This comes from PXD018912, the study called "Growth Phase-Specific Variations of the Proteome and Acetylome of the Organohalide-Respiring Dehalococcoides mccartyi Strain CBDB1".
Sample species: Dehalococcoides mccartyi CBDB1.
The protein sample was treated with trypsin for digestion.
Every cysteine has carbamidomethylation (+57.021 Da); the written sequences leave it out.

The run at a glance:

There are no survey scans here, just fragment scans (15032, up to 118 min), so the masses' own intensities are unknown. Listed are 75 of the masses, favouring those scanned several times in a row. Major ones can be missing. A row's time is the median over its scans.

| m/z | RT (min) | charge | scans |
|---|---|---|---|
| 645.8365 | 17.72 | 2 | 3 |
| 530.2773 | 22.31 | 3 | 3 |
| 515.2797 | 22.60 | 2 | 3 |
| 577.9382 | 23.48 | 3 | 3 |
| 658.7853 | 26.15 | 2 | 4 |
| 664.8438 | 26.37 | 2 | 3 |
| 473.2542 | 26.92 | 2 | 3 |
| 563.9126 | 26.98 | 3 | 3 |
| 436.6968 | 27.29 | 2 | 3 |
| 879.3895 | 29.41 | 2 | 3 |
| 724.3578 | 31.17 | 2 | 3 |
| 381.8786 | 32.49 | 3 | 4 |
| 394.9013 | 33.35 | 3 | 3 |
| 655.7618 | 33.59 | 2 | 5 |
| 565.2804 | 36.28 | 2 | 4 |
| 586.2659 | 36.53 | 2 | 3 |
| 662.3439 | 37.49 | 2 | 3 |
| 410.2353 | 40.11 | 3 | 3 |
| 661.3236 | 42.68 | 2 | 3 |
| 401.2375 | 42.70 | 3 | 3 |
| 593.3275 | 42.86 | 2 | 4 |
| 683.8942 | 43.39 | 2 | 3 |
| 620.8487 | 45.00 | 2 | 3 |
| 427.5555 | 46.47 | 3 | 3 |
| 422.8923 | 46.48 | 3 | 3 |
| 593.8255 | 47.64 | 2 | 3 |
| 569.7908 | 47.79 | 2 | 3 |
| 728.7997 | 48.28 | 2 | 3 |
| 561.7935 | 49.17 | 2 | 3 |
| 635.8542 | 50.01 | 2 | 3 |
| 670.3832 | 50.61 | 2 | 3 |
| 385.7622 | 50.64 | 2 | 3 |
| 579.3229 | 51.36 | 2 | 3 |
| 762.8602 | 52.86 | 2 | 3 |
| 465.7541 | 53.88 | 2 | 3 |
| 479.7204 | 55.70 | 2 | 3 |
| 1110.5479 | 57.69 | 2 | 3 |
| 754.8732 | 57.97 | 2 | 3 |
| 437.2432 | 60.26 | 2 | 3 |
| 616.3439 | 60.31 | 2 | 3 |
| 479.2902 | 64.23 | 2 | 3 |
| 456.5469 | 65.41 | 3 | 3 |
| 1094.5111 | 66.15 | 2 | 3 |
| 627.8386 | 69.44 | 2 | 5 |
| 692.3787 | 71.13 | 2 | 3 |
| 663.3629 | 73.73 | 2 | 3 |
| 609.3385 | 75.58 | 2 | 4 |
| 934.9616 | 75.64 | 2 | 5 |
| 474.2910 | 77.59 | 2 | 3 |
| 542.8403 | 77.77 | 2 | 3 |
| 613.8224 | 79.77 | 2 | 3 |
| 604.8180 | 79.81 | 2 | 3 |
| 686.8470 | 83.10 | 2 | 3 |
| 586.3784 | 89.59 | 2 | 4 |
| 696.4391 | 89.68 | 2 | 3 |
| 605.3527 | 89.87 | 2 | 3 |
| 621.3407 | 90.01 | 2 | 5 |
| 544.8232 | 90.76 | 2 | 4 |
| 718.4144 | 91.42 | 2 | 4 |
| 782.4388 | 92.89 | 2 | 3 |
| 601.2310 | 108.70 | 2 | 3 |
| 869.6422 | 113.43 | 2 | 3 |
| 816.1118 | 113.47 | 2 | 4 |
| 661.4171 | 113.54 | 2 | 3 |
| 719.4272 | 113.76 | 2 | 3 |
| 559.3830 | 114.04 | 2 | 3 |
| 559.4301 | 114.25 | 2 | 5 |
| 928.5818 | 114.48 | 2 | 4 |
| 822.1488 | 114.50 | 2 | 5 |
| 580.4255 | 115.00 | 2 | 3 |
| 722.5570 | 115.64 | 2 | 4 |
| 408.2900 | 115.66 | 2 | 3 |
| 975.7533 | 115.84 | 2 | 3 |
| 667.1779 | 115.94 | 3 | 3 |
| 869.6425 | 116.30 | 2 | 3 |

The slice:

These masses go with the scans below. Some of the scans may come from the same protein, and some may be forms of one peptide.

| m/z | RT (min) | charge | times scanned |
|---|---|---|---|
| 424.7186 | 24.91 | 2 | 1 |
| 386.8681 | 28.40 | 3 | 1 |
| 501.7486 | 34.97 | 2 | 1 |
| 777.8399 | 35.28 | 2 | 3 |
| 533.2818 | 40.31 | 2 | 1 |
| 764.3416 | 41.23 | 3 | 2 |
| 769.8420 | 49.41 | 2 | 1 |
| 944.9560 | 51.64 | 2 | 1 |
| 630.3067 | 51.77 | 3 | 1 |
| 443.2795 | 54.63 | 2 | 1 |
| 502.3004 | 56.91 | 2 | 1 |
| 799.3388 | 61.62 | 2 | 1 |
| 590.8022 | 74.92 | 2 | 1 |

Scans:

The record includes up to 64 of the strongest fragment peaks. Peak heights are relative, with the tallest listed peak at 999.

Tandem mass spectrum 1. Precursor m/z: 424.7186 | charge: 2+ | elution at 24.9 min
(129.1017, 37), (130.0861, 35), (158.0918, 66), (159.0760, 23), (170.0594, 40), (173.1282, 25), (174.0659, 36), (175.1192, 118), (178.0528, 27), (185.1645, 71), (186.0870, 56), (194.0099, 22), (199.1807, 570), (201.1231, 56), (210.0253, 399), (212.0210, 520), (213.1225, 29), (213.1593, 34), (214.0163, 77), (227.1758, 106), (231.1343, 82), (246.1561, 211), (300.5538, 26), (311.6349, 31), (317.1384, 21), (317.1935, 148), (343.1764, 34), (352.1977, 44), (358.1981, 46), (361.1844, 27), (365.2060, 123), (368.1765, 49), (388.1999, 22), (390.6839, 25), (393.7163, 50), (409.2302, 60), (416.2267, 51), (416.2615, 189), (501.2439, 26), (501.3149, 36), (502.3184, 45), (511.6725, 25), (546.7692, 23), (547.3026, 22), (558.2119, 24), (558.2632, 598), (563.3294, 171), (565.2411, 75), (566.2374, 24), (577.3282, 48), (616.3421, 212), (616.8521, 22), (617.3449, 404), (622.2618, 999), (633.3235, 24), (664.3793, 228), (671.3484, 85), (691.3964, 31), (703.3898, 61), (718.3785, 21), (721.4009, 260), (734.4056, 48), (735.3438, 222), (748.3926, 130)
Best match: LLGGM(ox)DAR
Confidence: 99%
Protein: DUF1015 domain-containing protein (cbdbA578, A0A916KM30)
Peak annotations: {"y1-NH3": 158.09, "y1": 175.12, "a2": 199.18, "b2": 227.18, "y2": 246.16, "y6++": 311.63, "y3-H2O": 343.18, "y3": 361.18, "y7++": 368.18, "y5-CH4SO": 501.24, "y6-CH4SO": 558.26, "y5": 565.24, "y6": 622.26, "y7-CH4SO": 671.35, "y7": 735.34}

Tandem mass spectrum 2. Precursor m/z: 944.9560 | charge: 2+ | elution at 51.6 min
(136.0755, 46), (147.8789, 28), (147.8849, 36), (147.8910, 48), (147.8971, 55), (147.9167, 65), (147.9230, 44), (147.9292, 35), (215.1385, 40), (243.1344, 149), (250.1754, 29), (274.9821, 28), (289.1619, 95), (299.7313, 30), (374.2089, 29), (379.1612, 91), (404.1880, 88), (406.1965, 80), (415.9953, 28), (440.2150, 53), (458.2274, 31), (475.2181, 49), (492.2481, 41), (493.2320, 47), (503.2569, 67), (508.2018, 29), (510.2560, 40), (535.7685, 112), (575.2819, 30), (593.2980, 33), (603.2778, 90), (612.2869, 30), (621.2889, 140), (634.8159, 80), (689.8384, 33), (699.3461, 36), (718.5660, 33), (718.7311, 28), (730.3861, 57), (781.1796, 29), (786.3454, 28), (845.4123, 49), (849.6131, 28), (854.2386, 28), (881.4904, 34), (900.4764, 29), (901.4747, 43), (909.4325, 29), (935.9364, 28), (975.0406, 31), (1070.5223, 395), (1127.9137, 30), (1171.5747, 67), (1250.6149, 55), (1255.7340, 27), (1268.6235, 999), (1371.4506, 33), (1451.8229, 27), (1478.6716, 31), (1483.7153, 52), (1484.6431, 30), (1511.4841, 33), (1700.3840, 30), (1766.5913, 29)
Best match: LEYSQPTPQDNIVDNR
Confidence: 99%
Protein: DUF1015 domain-containing protein (cbdbA578, A0A916KM30)
Peak annotations: {"immonium Y": 136.08, "a2": 215.14, "b2": 243.13, "y2": 289.16, "internal YSQ": 379.16, "y3": 404.19, "b3": 406.20, "b4-H2O": 475.22, "b4": 493.23, "y4": 503.26, "internal EYSQ": 508.20, "y9++": 535.77, "a5": 593.30, "b5-H2O": 603.28, "b5": 621.29, "y11++": 634.82, "y12-H2O++": 689.84, "y6": 730.39, "y7": 845.41, "y9": 1070.52, "y10": 1171.57, "y11-H2O": 1250.61, "y11": 1268.62, "y13": 1483.72}

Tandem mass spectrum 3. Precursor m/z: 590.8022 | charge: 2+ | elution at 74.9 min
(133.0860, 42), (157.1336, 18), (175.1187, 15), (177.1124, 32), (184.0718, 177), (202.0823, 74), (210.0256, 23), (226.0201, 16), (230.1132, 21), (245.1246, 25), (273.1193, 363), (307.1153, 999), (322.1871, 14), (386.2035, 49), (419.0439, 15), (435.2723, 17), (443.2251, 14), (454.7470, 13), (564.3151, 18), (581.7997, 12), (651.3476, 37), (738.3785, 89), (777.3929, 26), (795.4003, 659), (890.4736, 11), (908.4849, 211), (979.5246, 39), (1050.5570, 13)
Best match: QSNISTDFLR
Confidence: 80%
Protein: Type I restriction modification DNA specificity domain protein (DEHALATV1_0892, A0AB33HSN9), if the peptide is right
Peak annotations: {"y1": 175.12, "y3": 435.27, "b4": 443.23, "p-H2O++": 581.80, "y5": 651.35, "y6": 738.38}

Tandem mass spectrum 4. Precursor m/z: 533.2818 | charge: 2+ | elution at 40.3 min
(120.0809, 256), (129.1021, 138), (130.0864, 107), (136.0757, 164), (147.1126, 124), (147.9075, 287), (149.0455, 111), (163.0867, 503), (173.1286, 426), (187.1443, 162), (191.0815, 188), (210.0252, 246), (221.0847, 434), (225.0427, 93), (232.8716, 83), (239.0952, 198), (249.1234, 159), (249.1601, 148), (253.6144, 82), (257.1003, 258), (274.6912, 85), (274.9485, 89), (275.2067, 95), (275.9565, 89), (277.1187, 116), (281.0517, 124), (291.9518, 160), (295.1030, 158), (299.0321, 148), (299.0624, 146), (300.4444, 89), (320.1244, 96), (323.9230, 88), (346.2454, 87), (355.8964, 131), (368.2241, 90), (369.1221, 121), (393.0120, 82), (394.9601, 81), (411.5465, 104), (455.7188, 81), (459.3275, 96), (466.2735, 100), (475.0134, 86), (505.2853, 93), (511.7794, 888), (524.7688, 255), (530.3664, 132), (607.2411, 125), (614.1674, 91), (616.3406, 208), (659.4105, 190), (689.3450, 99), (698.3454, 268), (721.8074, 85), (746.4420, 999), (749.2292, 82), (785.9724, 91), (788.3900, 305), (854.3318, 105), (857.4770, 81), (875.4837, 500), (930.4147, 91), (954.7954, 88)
Best match: (carb)-FESEAIAKK
Confidence: 85%
Protein: DUF1015 domain-containing protein (cbdbA578, A0A916KM30)
Peak annotations: {"immonium F": 120.08, "y1-H2O": 129.10, "y1-NH3": 130.09, "y1": 147.11, "a1": 163.09, "b1": 191.08, "y2": 275.21, "b2": 320.12, "y3": 346.25, "y4": 459.33, "p-NH3++": 524.77, "y5": 530.37, "b5": 607.24, "y6": 659.41, "y7": 746.44, "y8-H2O": 857.48, "y8": 875.48}

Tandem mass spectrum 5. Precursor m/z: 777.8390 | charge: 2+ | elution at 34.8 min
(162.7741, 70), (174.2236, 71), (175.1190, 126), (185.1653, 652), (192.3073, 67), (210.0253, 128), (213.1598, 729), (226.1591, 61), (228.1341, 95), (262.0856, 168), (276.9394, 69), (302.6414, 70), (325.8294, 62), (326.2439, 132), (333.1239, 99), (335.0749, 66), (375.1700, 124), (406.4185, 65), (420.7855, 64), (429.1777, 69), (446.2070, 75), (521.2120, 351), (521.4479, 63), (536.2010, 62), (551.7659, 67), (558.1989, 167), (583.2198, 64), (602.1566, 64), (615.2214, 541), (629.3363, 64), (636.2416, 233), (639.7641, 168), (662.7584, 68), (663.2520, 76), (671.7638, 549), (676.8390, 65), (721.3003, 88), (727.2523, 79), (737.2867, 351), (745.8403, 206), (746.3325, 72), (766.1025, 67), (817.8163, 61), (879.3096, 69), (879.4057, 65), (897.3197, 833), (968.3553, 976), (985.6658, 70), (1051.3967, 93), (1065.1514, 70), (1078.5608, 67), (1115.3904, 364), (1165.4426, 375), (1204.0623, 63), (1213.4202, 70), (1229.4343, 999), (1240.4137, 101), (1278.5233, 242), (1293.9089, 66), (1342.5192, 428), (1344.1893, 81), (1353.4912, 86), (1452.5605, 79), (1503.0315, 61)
Best match: IVINM(ox)ACTDCGER
Confidence: 99%
Protein: Large ribosomal subunit protein bL33 (rpmG, Q3ZXX4)
Peak annotations: {"y1": 175.12, "a2": 185.17, "b2": 213.16, "internal IN": 228.13, "internal NM(ox)": 262.09, "b3": 326.24, "internal NM(ox)A": 333.12, "internal INM(ox)": 375.17, "internal INM(ox)A": 446.21, "y4": 521.21, "y9++": 558.20, "y10-CH4SO++": 583.22, "y10++": 615.22, "y5": 636.24, "y11-CH4SO++": 639.76, "y11-H2O++": 662.76, "y11-NH3++": 663.25, "y11++": 671.76, "y12++": 721.30, "y6": 737.29, "p-CH4SO++": 745.84, "y7-H2O": 879.31, "y7": 897.32, "y8": 968.36, "y9-CH4SO": 1051.40, "y9": 1115.39, "y10-CH4SO": 1165.44, "y10": 1229.43, "y11-CH4SO": 1278.52, "y11": 1342.52}

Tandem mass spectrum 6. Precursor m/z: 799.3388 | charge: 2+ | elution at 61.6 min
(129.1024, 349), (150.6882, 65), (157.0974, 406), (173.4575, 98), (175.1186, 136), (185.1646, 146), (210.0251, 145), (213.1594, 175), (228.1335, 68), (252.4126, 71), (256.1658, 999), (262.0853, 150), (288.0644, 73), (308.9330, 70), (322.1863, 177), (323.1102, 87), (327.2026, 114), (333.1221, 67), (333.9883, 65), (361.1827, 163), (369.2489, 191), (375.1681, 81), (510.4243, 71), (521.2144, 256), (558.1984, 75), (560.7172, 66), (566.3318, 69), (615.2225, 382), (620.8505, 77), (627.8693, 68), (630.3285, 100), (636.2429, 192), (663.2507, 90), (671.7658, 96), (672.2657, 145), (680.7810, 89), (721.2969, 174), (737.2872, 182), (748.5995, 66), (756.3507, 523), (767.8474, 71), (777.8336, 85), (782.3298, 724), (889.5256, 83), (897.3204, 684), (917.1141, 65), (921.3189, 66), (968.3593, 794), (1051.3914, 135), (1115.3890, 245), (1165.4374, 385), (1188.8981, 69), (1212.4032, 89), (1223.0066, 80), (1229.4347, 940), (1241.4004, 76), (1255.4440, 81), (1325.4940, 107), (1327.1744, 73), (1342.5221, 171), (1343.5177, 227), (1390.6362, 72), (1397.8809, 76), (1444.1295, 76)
Against scan 5, this peptide measures about 43.00 Da heavier. The peaks in common include scan 5's y8, y9, y9++, y10, y10++, y11, y11++ and y12++. Shifted by that mass: that scan's b2 to 256.17, b3 to 369.25.
Best match: (carb)-IVINM(ox)ACTDCGER
Confidence: 85%
Protein: Large ribosomal subunit protein bL33 (rpmG, Q3ZXX4)
Peak annotations: {"a1": 129.10, "b1": 157.10, "y1": 175.12, "internal VI-CO": 185.16, "internal VI": 213.16, "internal IN": 228.13, "b2": 256.17, "internal NM(ox)": 262.09, "internal VIN": 327.20, "internal NM(ox)A": 333.12, "y3": 361.18, "b3": 369.25, "internal INM(ox)": 375.17, "y4": 521.21, "y9++": 558.20, "b5-CH4SO": 566.33, "y10++": 615.22, "b5": 630.33, "y5": 636.24, "y11-NH3++": 663.25, "y11++": 671.77, "y11++ M+1": 672.27, "y12++": 721.30, "y6": 737.29, "y7": 897.32, "y8": 968.36, "y9-CH4SO": 1051.39, "y9": 1115.39, "y10-CH4SO": 1165.44, "y10-NH3": 1212.40, "y10": 1229.43, "y11-NH3": 1325.49, "y11": 1342.52, "y11 M+1": 1343.52}

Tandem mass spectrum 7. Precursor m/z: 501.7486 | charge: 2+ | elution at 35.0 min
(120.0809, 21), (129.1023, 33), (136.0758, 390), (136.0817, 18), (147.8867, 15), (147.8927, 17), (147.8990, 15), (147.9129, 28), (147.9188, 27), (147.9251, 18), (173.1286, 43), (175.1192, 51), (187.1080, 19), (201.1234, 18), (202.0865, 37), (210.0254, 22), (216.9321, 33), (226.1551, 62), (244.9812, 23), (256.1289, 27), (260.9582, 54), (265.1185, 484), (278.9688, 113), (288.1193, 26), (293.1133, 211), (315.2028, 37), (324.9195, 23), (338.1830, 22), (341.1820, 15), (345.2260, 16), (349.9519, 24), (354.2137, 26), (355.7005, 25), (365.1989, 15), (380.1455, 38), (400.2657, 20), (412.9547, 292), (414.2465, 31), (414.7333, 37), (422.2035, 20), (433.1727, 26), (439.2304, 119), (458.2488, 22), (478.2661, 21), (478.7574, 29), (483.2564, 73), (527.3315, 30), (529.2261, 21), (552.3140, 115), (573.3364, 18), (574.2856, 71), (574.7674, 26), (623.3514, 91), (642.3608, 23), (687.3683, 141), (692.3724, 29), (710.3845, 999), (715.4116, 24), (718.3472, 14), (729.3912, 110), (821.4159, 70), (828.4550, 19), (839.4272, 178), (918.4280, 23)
Best match: YESALTYR
Confidence: 99%
Protein: DUF1015 domain-containing protein (cbdbA578, A0A916KM30)
Peak annotations: {"immonium Y": 136.08, "y1": 175.12, "a2": 265.12, "internal ESA": 288.12, "b2": 293.11, "y2": 338.18, "b3": 380.15, "y3-NH3": 422.20, "b4-H2O": 433.17, "y3": 439.23, "y4": 552.31, "y5": 623.35, "y6-H2O": 692.37, "y6": 710.38, "y7-H2O": 821.42, "y7": 839.43}

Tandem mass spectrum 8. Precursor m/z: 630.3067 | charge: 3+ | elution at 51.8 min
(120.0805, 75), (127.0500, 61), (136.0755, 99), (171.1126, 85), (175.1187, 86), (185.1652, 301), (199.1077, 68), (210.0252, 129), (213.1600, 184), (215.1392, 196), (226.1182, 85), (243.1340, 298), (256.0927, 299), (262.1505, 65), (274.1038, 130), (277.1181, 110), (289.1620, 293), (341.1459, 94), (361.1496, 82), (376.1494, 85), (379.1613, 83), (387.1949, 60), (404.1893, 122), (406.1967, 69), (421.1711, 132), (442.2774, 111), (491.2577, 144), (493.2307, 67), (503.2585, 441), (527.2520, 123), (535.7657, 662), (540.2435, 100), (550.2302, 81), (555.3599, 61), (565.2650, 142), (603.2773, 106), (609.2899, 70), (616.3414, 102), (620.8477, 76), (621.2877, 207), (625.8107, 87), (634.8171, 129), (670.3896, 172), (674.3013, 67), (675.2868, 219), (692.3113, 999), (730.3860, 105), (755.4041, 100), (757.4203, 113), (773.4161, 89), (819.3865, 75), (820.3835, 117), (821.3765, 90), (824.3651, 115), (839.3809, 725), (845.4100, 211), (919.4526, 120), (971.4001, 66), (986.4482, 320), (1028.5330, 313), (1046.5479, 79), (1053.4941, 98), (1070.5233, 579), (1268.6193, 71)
Same neutral mass as scan 2, at another charge and at about the same time. Shared peaks include scan 2's y3, y4, y6, y7, y9, y9++, y11 and y11++.
Best match: LEYSQPTPQDNIVDNR
Confidence: 99%
Protein: DUF1015 domain-containing protein (cbdbA578, A0A916KM30)
Peak annotations: {"immonium Y": 136.08, "y1": 175.12, "a2": 215.14, "b2": 243.13, "y2": 289.16, "internal PQD": 341.15, "internal YSQ-H2O": 361.15, "internal YSQ": 379.16, "y3": 404.19, "b3": 406.20, "b4": 493.23, "y4": 503.26, "y9-NH3++": 527.25, "y9++": 535.77, "b5-H2O": 603.28, "y5": 616.34, "b5": 621.29, "y11-H2O++": 625.81, "y11++": 634.82, "y6": 730.39, "b7": 819.39, "y7": 845.41, "y9-NH3": 1053.49, "y9": 1070.52, "y11": 1268.62}

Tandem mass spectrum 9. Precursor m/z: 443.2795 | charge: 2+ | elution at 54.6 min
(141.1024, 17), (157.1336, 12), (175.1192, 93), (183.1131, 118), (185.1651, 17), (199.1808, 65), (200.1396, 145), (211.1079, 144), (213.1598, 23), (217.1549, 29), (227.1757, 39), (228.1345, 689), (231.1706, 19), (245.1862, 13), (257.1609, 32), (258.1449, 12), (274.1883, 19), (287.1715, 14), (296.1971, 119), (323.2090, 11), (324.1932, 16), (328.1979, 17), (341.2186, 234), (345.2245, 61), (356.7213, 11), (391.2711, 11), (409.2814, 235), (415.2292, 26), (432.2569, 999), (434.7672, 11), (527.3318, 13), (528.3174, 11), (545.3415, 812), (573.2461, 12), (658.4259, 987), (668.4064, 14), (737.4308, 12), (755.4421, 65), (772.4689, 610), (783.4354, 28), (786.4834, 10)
Best match: INLISAVR
Confidence: 99%
Protein: DUF1015 domain-containing protein (cbdbA578, A0A916KM30)
Peak annotations: {"y1": 175.12, "internal LI-CO": 199.18, "a2": 200.14, "b2-NH3": 211.11, "internal LI": 227.18, "b2": 228.13, "y2-NH3": 257.16, "internal SAV": 258.14, "y2": 274.19, "b3-H2O": 323.21, "b3-NH3": 324.19, "y3-NH3": 328.20, "b3": 341.22, "y3": 345.22, "y4-NH3": 415.23, "y4": 432.26, "p-NH3++": 434.77, "y5-H2O": 527.33, "y5-NH3": 528.32, "y5": 545.34, "y6": 658.43, "y7-NH3": 755.44, "y7": 772.47}

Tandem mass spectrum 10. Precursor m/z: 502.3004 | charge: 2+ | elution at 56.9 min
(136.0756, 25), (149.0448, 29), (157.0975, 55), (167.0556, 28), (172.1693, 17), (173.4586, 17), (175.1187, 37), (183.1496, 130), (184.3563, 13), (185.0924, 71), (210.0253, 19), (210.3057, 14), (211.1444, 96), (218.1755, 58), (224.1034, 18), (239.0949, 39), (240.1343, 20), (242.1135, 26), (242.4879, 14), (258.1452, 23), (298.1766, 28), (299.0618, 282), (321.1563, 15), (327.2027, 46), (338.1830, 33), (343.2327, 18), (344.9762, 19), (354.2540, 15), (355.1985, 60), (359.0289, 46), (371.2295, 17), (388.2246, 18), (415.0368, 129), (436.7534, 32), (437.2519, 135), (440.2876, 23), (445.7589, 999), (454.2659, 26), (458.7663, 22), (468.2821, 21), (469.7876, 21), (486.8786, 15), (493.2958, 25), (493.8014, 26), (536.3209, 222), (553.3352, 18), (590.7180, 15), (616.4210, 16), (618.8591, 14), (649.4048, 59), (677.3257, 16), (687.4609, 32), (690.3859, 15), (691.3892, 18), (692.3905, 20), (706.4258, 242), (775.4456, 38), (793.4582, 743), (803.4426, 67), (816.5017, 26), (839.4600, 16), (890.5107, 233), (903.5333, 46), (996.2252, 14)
Best match: LPSGLVVYR
Confidence: 99%
Protein: DUF1015 domain-containing protein (cbdbA578, A0A916KM30)
Peak annotations: {"immonium Y": 136.08, "internal PS-CO": 157.10, "y1": 175.12, "a2": 183.15, "internal PS": 185.09, "b2": 211.14, "internal PSG-H2O": 224.10, "internal SGL-H2O": 240.13, "internal PSG": 242.11, "internal SGL": 258.15, "b3": 298.18, "y2-NH3": 321.16, "a4": 327.20, "y2": 338.18, "b4": 355.20, "y7-H2O++": 388.22, "y8-H2O++": 436.75, "y3": 437.25, "a5": 440.29, "y8++": 445.76, "internal PSGLV": 454.27, "b5": 468.28, "p-H2O++": 493.30, "p-H2O++ M+1": 493.80, "y4": 536.32, "internal PSGLVV": 553.34, "y5": 649.40, "y6": 706.43, "y7-H2O": 775.45, "y7": 793.46, "y8": 890.51}

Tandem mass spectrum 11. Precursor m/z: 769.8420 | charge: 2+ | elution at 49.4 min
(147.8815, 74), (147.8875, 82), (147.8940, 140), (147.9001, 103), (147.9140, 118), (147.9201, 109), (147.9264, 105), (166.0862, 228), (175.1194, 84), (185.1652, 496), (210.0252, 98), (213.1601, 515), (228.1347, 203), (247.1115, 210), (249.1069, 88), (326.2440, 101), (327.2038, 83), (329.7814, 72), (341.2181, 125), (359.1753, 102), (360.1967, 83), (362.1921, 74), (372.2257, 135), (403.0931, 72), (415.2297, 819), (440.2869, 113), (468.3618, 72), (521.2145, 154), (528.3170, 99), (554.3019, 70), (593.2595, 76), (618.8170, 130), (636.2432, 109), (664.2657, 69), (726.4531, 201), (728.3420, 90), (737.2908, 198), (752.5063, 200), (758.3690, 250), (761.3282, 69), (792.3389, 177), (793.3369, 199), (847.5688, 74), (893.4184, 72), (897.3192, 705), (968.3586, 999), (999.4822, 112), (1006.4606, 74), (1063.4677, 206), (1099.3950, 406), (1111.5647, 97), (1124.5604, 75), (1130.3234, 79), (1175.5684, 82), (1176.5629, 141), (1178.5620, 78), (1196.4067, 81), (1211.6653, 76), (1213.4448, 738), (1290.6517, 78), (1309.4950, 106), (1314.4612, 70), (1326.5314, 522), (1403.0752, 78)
Against scan 5, this peptide measures about 15.99 Da lighter. The peaks in common include scan 5's b2, b3, y1, y4, y5, y6, y7 and y8. Shifted by that mass: that scan's y9 to 1099.40, y10 to 1213.44, y11 to 1326.53.
Best match: IVINMACTDCGER
Confidence: 99%
Protein: Large ribosomal subunit protein bL33 (rpmG, Q3ZXX4)
Peak annotations: {"y1": 175.12, "a2": 185.17, "b2": 213.16, "internal IN": 228.13, "b3": 326.24, "internal VIN": 327.20, "internal INM": 359.18, "b4": 440.29, "y4": 521.21, "b5-NH3": 554.30, "y5": 636.24, "y6": 737.29, "p-NH3++": 761.33, "y7": 897.32, "y8": 968.36, "y9": 1099.40, "y10-NH3": 1196.41, "y10": 1213.44, "y11-NH3": 1309.50, "y11": 1326.53}

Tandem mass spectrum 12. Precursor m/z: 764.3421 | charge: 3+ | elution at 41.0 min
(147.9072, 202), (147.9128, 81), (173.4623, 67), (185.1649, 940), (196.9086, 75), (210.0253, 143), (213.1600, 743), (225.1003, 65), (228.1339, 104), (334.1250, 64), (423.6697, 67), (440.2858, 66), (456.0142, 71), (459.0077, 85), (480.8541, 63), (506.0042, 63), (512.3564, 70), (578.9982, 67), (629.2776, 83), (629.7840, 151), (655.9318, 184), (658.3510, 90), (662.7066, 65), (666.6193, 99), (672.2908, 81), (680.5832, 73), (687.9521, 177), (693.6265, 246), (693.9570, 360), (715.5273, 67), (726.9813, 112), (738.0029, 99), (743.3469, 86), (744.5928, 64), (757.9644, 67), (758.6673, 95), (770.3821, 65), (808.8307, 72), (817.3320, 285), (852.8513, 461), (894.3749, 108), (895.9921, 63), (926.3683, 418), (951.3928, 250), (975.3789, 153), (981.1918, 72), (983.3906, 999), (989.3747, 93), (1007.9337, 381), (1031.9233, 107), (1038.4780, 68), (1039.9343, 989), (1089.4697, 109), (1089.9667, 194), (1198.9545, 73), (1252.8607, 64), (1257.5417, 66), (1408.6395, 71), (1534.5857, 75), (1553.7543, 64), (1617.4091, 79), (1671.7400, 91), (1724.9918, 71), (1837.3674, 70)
Compared with scan 5, this peptide measures about 736.34 Da heavier. Shared peaks include that scan's b2. Moved by the same mass, divided by the ion's charge: that scan's y4 to 1257.54 (y10 here), y9++ to 926.37 (y15++ here), y10++ to 983.39 (y16++ here), y11++ to 1039.93 (y17++ here), y12++ to 1089.47 (y18++ here).
Best match: IVINM(ox)ACTDCGERNYTTEK
Confidence: 90%
Protein: Large ribosomal subunit protein bL33 (rpmG, Q3ZXX4)
Peak annotations: {"a2": 185.16, "b2": 213.16, "internal IN": 228.13, "b4": 440.29, "y10++": 629.28, "y16+++": 655.93, "b6": 658.35, "y17+++": 693.63, "y17+++ M+1": 693.96, "p-NH3+++": 758.67, "y13++": 817.33, "y14++": 852.85, "y15-CH4SO++": 894.37, "y15++": 926.37, "y16-CH4SO++": 951.39, "y16++": 983.39, "y17-CH4SO++": 1007.93, "y17++": 1039.93, "y18++": 1089.47, "y18++ M+1": 1089.97, "y10": 1257.54}

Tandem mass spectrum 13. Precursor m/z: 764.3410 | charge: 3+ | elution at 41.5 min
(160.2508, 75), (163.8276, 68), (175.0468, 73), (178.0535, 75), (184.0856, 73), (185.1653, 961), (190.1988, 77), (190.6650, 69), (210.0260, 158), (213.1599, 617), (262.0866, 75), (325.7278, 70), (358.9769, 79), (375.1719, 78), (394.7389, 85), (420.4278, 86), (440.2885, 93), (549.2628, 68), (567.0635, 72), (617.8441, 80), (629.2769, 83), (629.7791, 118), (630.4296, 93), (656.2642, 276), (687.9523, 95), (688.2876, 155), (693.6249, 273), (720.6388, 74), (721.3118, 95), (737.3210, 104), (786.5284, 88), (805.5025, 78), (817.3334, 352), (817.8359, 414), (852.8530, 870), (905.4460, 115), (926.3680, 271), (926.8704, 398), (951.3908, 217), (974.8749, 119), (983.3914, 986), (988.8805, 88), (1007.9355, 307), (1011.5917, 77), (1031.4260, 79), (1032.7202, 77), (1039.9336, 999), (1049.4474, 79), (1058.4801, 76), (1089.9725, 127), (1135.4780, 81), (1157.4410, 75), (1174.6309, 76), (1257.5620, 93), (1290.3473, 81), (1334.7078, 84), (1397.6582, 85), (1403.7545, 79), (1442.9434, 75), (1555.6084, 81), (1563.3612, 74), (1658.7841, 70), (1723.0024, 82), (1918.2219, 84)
The same precursor as scan 12. The peaks in common include that scan's y10, y10++, y13++, y14++, y15++, y16++, y17++ and y17+++.
Best match: IVINM(ox)ACTDCGERNYTTEK
Confidence: 90%
Protein: Large ribosomal subunit protein bL33 (rpmG, Q3ZXX4)
Peak annotations: {"a2": 185.17, "b2": 213.16, "internal NM(ox)": 262.09, "internal INM(ox)": 375.17, "b4": 440.29, "y9++": 549.26, "y10++": 629.28, "y10++ M+1": 629.78, "y17+++": 693.62, "y12++": 737.32, "y13++": 817.33, "y13++ M+1": 817.84, "y14++": 852.85, "y15++": 926.37, "y15++ M+1": 926.87, "y16-CH4SO++": 951.39, "y16-NH3++": 974.87, "y16++": 983.39, "y17-CH4SO++": 1007.94, "y17-NH3++": 1031.43, "y17++": 1039.93, "y10": 1257.56}

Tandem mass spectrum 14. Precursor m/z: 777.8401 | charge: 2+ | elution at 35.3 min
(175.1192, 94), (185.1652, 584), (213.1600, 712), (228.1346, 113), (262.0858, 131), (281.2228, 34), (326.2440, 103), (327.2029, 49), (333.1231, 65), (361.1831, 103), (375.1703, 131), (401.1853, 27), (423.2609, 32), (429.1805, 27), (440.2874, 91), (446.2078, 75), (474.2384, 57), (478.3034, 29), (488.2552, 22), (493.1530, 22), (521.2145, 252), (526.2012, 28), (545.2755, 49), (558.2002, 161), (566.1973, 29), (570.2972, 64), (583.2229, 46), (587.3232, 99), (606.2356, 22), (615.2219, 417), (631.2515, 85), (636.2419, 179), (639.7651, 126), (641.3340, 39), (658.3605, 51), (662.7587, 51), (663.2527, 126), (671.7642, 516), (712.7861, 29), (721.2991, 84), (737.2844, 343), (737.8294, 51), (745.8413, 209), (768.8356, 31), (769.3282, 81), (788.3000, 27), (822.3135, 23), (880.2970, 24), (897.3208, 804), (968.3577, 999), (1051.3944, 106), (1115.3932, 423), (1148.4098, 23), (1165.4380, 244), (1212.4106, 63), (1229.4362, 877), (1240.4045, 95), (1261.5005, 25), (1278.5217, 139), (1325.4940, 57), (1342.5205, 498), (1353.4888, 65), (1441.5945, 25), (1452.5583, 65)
Same precursor as scan 5. The peaks in common include scan 5's y8, y9, y9++, y10, y10++, y11, y11++ and y12++.
Best match: IVINM(ox)ACTDCGER
Confidence: 99%
Protein: Large ribosomal subunit protein bL33 (rpmG, Q3ZXX4)
Peak annotations: {"y1": 175.12, "a2": 185.17, "b2": 213.16, "internal IN": 228.13, "internal NM(ox)": 262.09, "b3": 326.24, "internal VIN": 327.20, "internal NM(ox)A": 333.12, "y3": 361.18, "internal INM(ox)": 375.17, "b4-NH3": 423.26, "b4": 440.29, "internal INM(ox)A": 446.21, "internal VINM(ox)": 474.24, "internal NM(ox)AC": 493.15, "y4": 521.21, "y9-CH4SO++": 526.20, "y9++": 558.20, "b5-NH3": 570.30, "y10-CH4SO++": 583.22, "b5": 587.32, "y10++": 615.22, "y5": 636.24, "y11-CH4SO++": 639.77, "b6-NH3": 641.33, "b6": 658.36, "y11-H2O++": 662.76, "y11-NH3++": 663.25, "y11++": 671.76, "y12-NH3++": 712.79, "y12++": 721.30, "y6": 737.28, "p-CH4SO++": 745.84, "p-H2O++": 768.84, "p-NH3++": 769.33, "y7-NH3": 880.30, "y7": 897.32, "y8": 968.36, "y9-CH4SO": 1051.39, "y9": 1115.39, "y10-CH4SO": 1165.44, "y10-NH3": 1212.41, "y10": 1229.44, "y11-CH4SO": 1278.52, "y11-NH3": 1325.49, "y11": 1342.52, "y12": 1441.59}

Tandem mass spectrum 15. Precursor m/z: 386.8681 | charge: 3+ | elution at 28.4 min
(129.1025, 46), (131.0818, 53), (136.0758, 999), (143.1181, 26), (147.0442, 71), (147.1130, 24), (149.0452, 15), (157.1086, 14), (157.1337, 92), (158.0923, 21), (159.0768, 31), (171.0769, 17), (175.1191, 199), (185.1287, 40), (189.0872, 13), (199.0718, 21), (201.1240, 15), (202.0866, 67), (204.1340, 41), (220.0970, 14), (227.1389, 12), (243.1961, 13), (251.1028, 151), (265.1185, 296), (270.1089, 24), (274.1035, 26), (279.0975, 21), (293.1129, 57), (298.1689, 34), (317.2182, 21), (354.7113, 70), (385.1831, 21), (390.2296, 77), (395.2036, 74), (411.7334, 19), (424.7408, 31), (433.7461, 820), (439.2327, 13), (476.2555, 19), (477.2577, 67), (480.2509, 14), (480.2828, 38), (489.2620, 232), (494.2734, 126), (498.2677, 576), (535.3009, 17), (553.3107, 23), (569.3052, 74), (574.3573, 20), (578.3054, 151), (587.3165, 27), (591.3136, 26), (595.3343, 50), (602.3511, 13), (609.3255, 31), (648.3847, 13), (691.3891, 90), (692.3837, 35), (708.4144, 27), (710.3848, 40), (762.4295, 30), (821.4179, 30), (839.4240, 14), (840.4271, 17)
Relative to scan 7, the neutral mass is about 156.10 Da heavier. The peaks in common include that scan's b2 and y1. Moved by the same mass: that scan's y3 to 595.33 (y4 here), y4 to 708.41 (y5 here).
Best match: YESALTYRR
Confidence: 99%
Protein: DUF1015 domain-containing protein (cbdbA578, A0A916KM30)
Peak annotations: {"internal SA-CO": 131.08, "immonium Y": 136.08, "y1-H2O": 157.11, "internal AL-CO": 157.13, "y1-NH3": 158.09, "internal SA": 159.08, "y1": 175.12, "internal AL": 185.13, "a2": 265.12, "b2": 293.11, "y4++": 298.17, "y5++": 354.71, "y6++": 390.23, "y7-H2O++": 424.74, "y7++": 433.75, "y3-NH3": 477.26, "y8-H2O++": 489.26, "y8++": 498.27, "y4-NH3": 578.31, "y4": 595.33, "y5-NH3": 691.39, "y5": 708.41, "y6-NH3": 762.43}

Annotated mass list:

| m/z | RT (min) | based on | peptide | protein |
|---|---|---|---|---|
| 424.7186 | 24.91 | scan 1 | LLGGM(ox)DAR | cbdbA578 |
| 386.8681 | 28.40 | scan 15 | YESALTYRR | cbdbA578 |
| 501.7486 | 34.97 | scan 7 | YESALTYR | cbdbA578 |
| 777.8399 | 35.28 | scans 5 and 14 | IVINM(ox)ACTDCGER | rpmG |
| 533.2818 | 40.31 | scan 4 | (carb)-FESEAIAKK | cbdbA578 |
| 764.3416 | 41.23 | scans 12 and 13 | IVINM(ox)ACTDCGERNYTTEK | rpmG |
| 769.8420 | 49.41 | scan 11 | IVINMACTDCGER | rpmG |
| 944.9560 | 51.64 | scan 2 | LEYSQPTPQDNIVDNR | cbdbA578 |
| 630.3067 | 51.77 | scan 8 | LEYSQPTPQDNIVDNR | cbdbA578 |
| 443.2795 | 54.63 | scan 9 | INLISAVR | cbdbA578 |
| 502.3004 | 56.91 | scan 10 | LPSGLVVYR | cbdbA578 |
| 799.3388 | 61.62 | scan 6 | (carb)-IVINM(ox)ACTDCGER | rpmG |
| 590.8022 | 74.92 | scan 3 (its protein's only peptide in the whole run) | QSNISTDFLR (uncertain) | Type I restriction modification DNA specificity domain protein (A0AB33HSN9), if the peptide is right (rests on one peptide) |

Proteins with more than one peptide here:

- Scans 1, 2, 4, 7, 8, 9, 10 and 15: 7 peptides of DUF1015 domain-containing protein (cbdbA578, A0A916KM30). These scans cover residues 50-65, 138-145, 217-225, 263-270 and 425-442 of its 442 residues.
- Scans 5, 6, 11, 12, 13 and 14: 2 peptides of Large ribosomal subunit protein bL33 (rpmG, Q3ZXX4). These scans cover residues 9-27 of its 55 residues.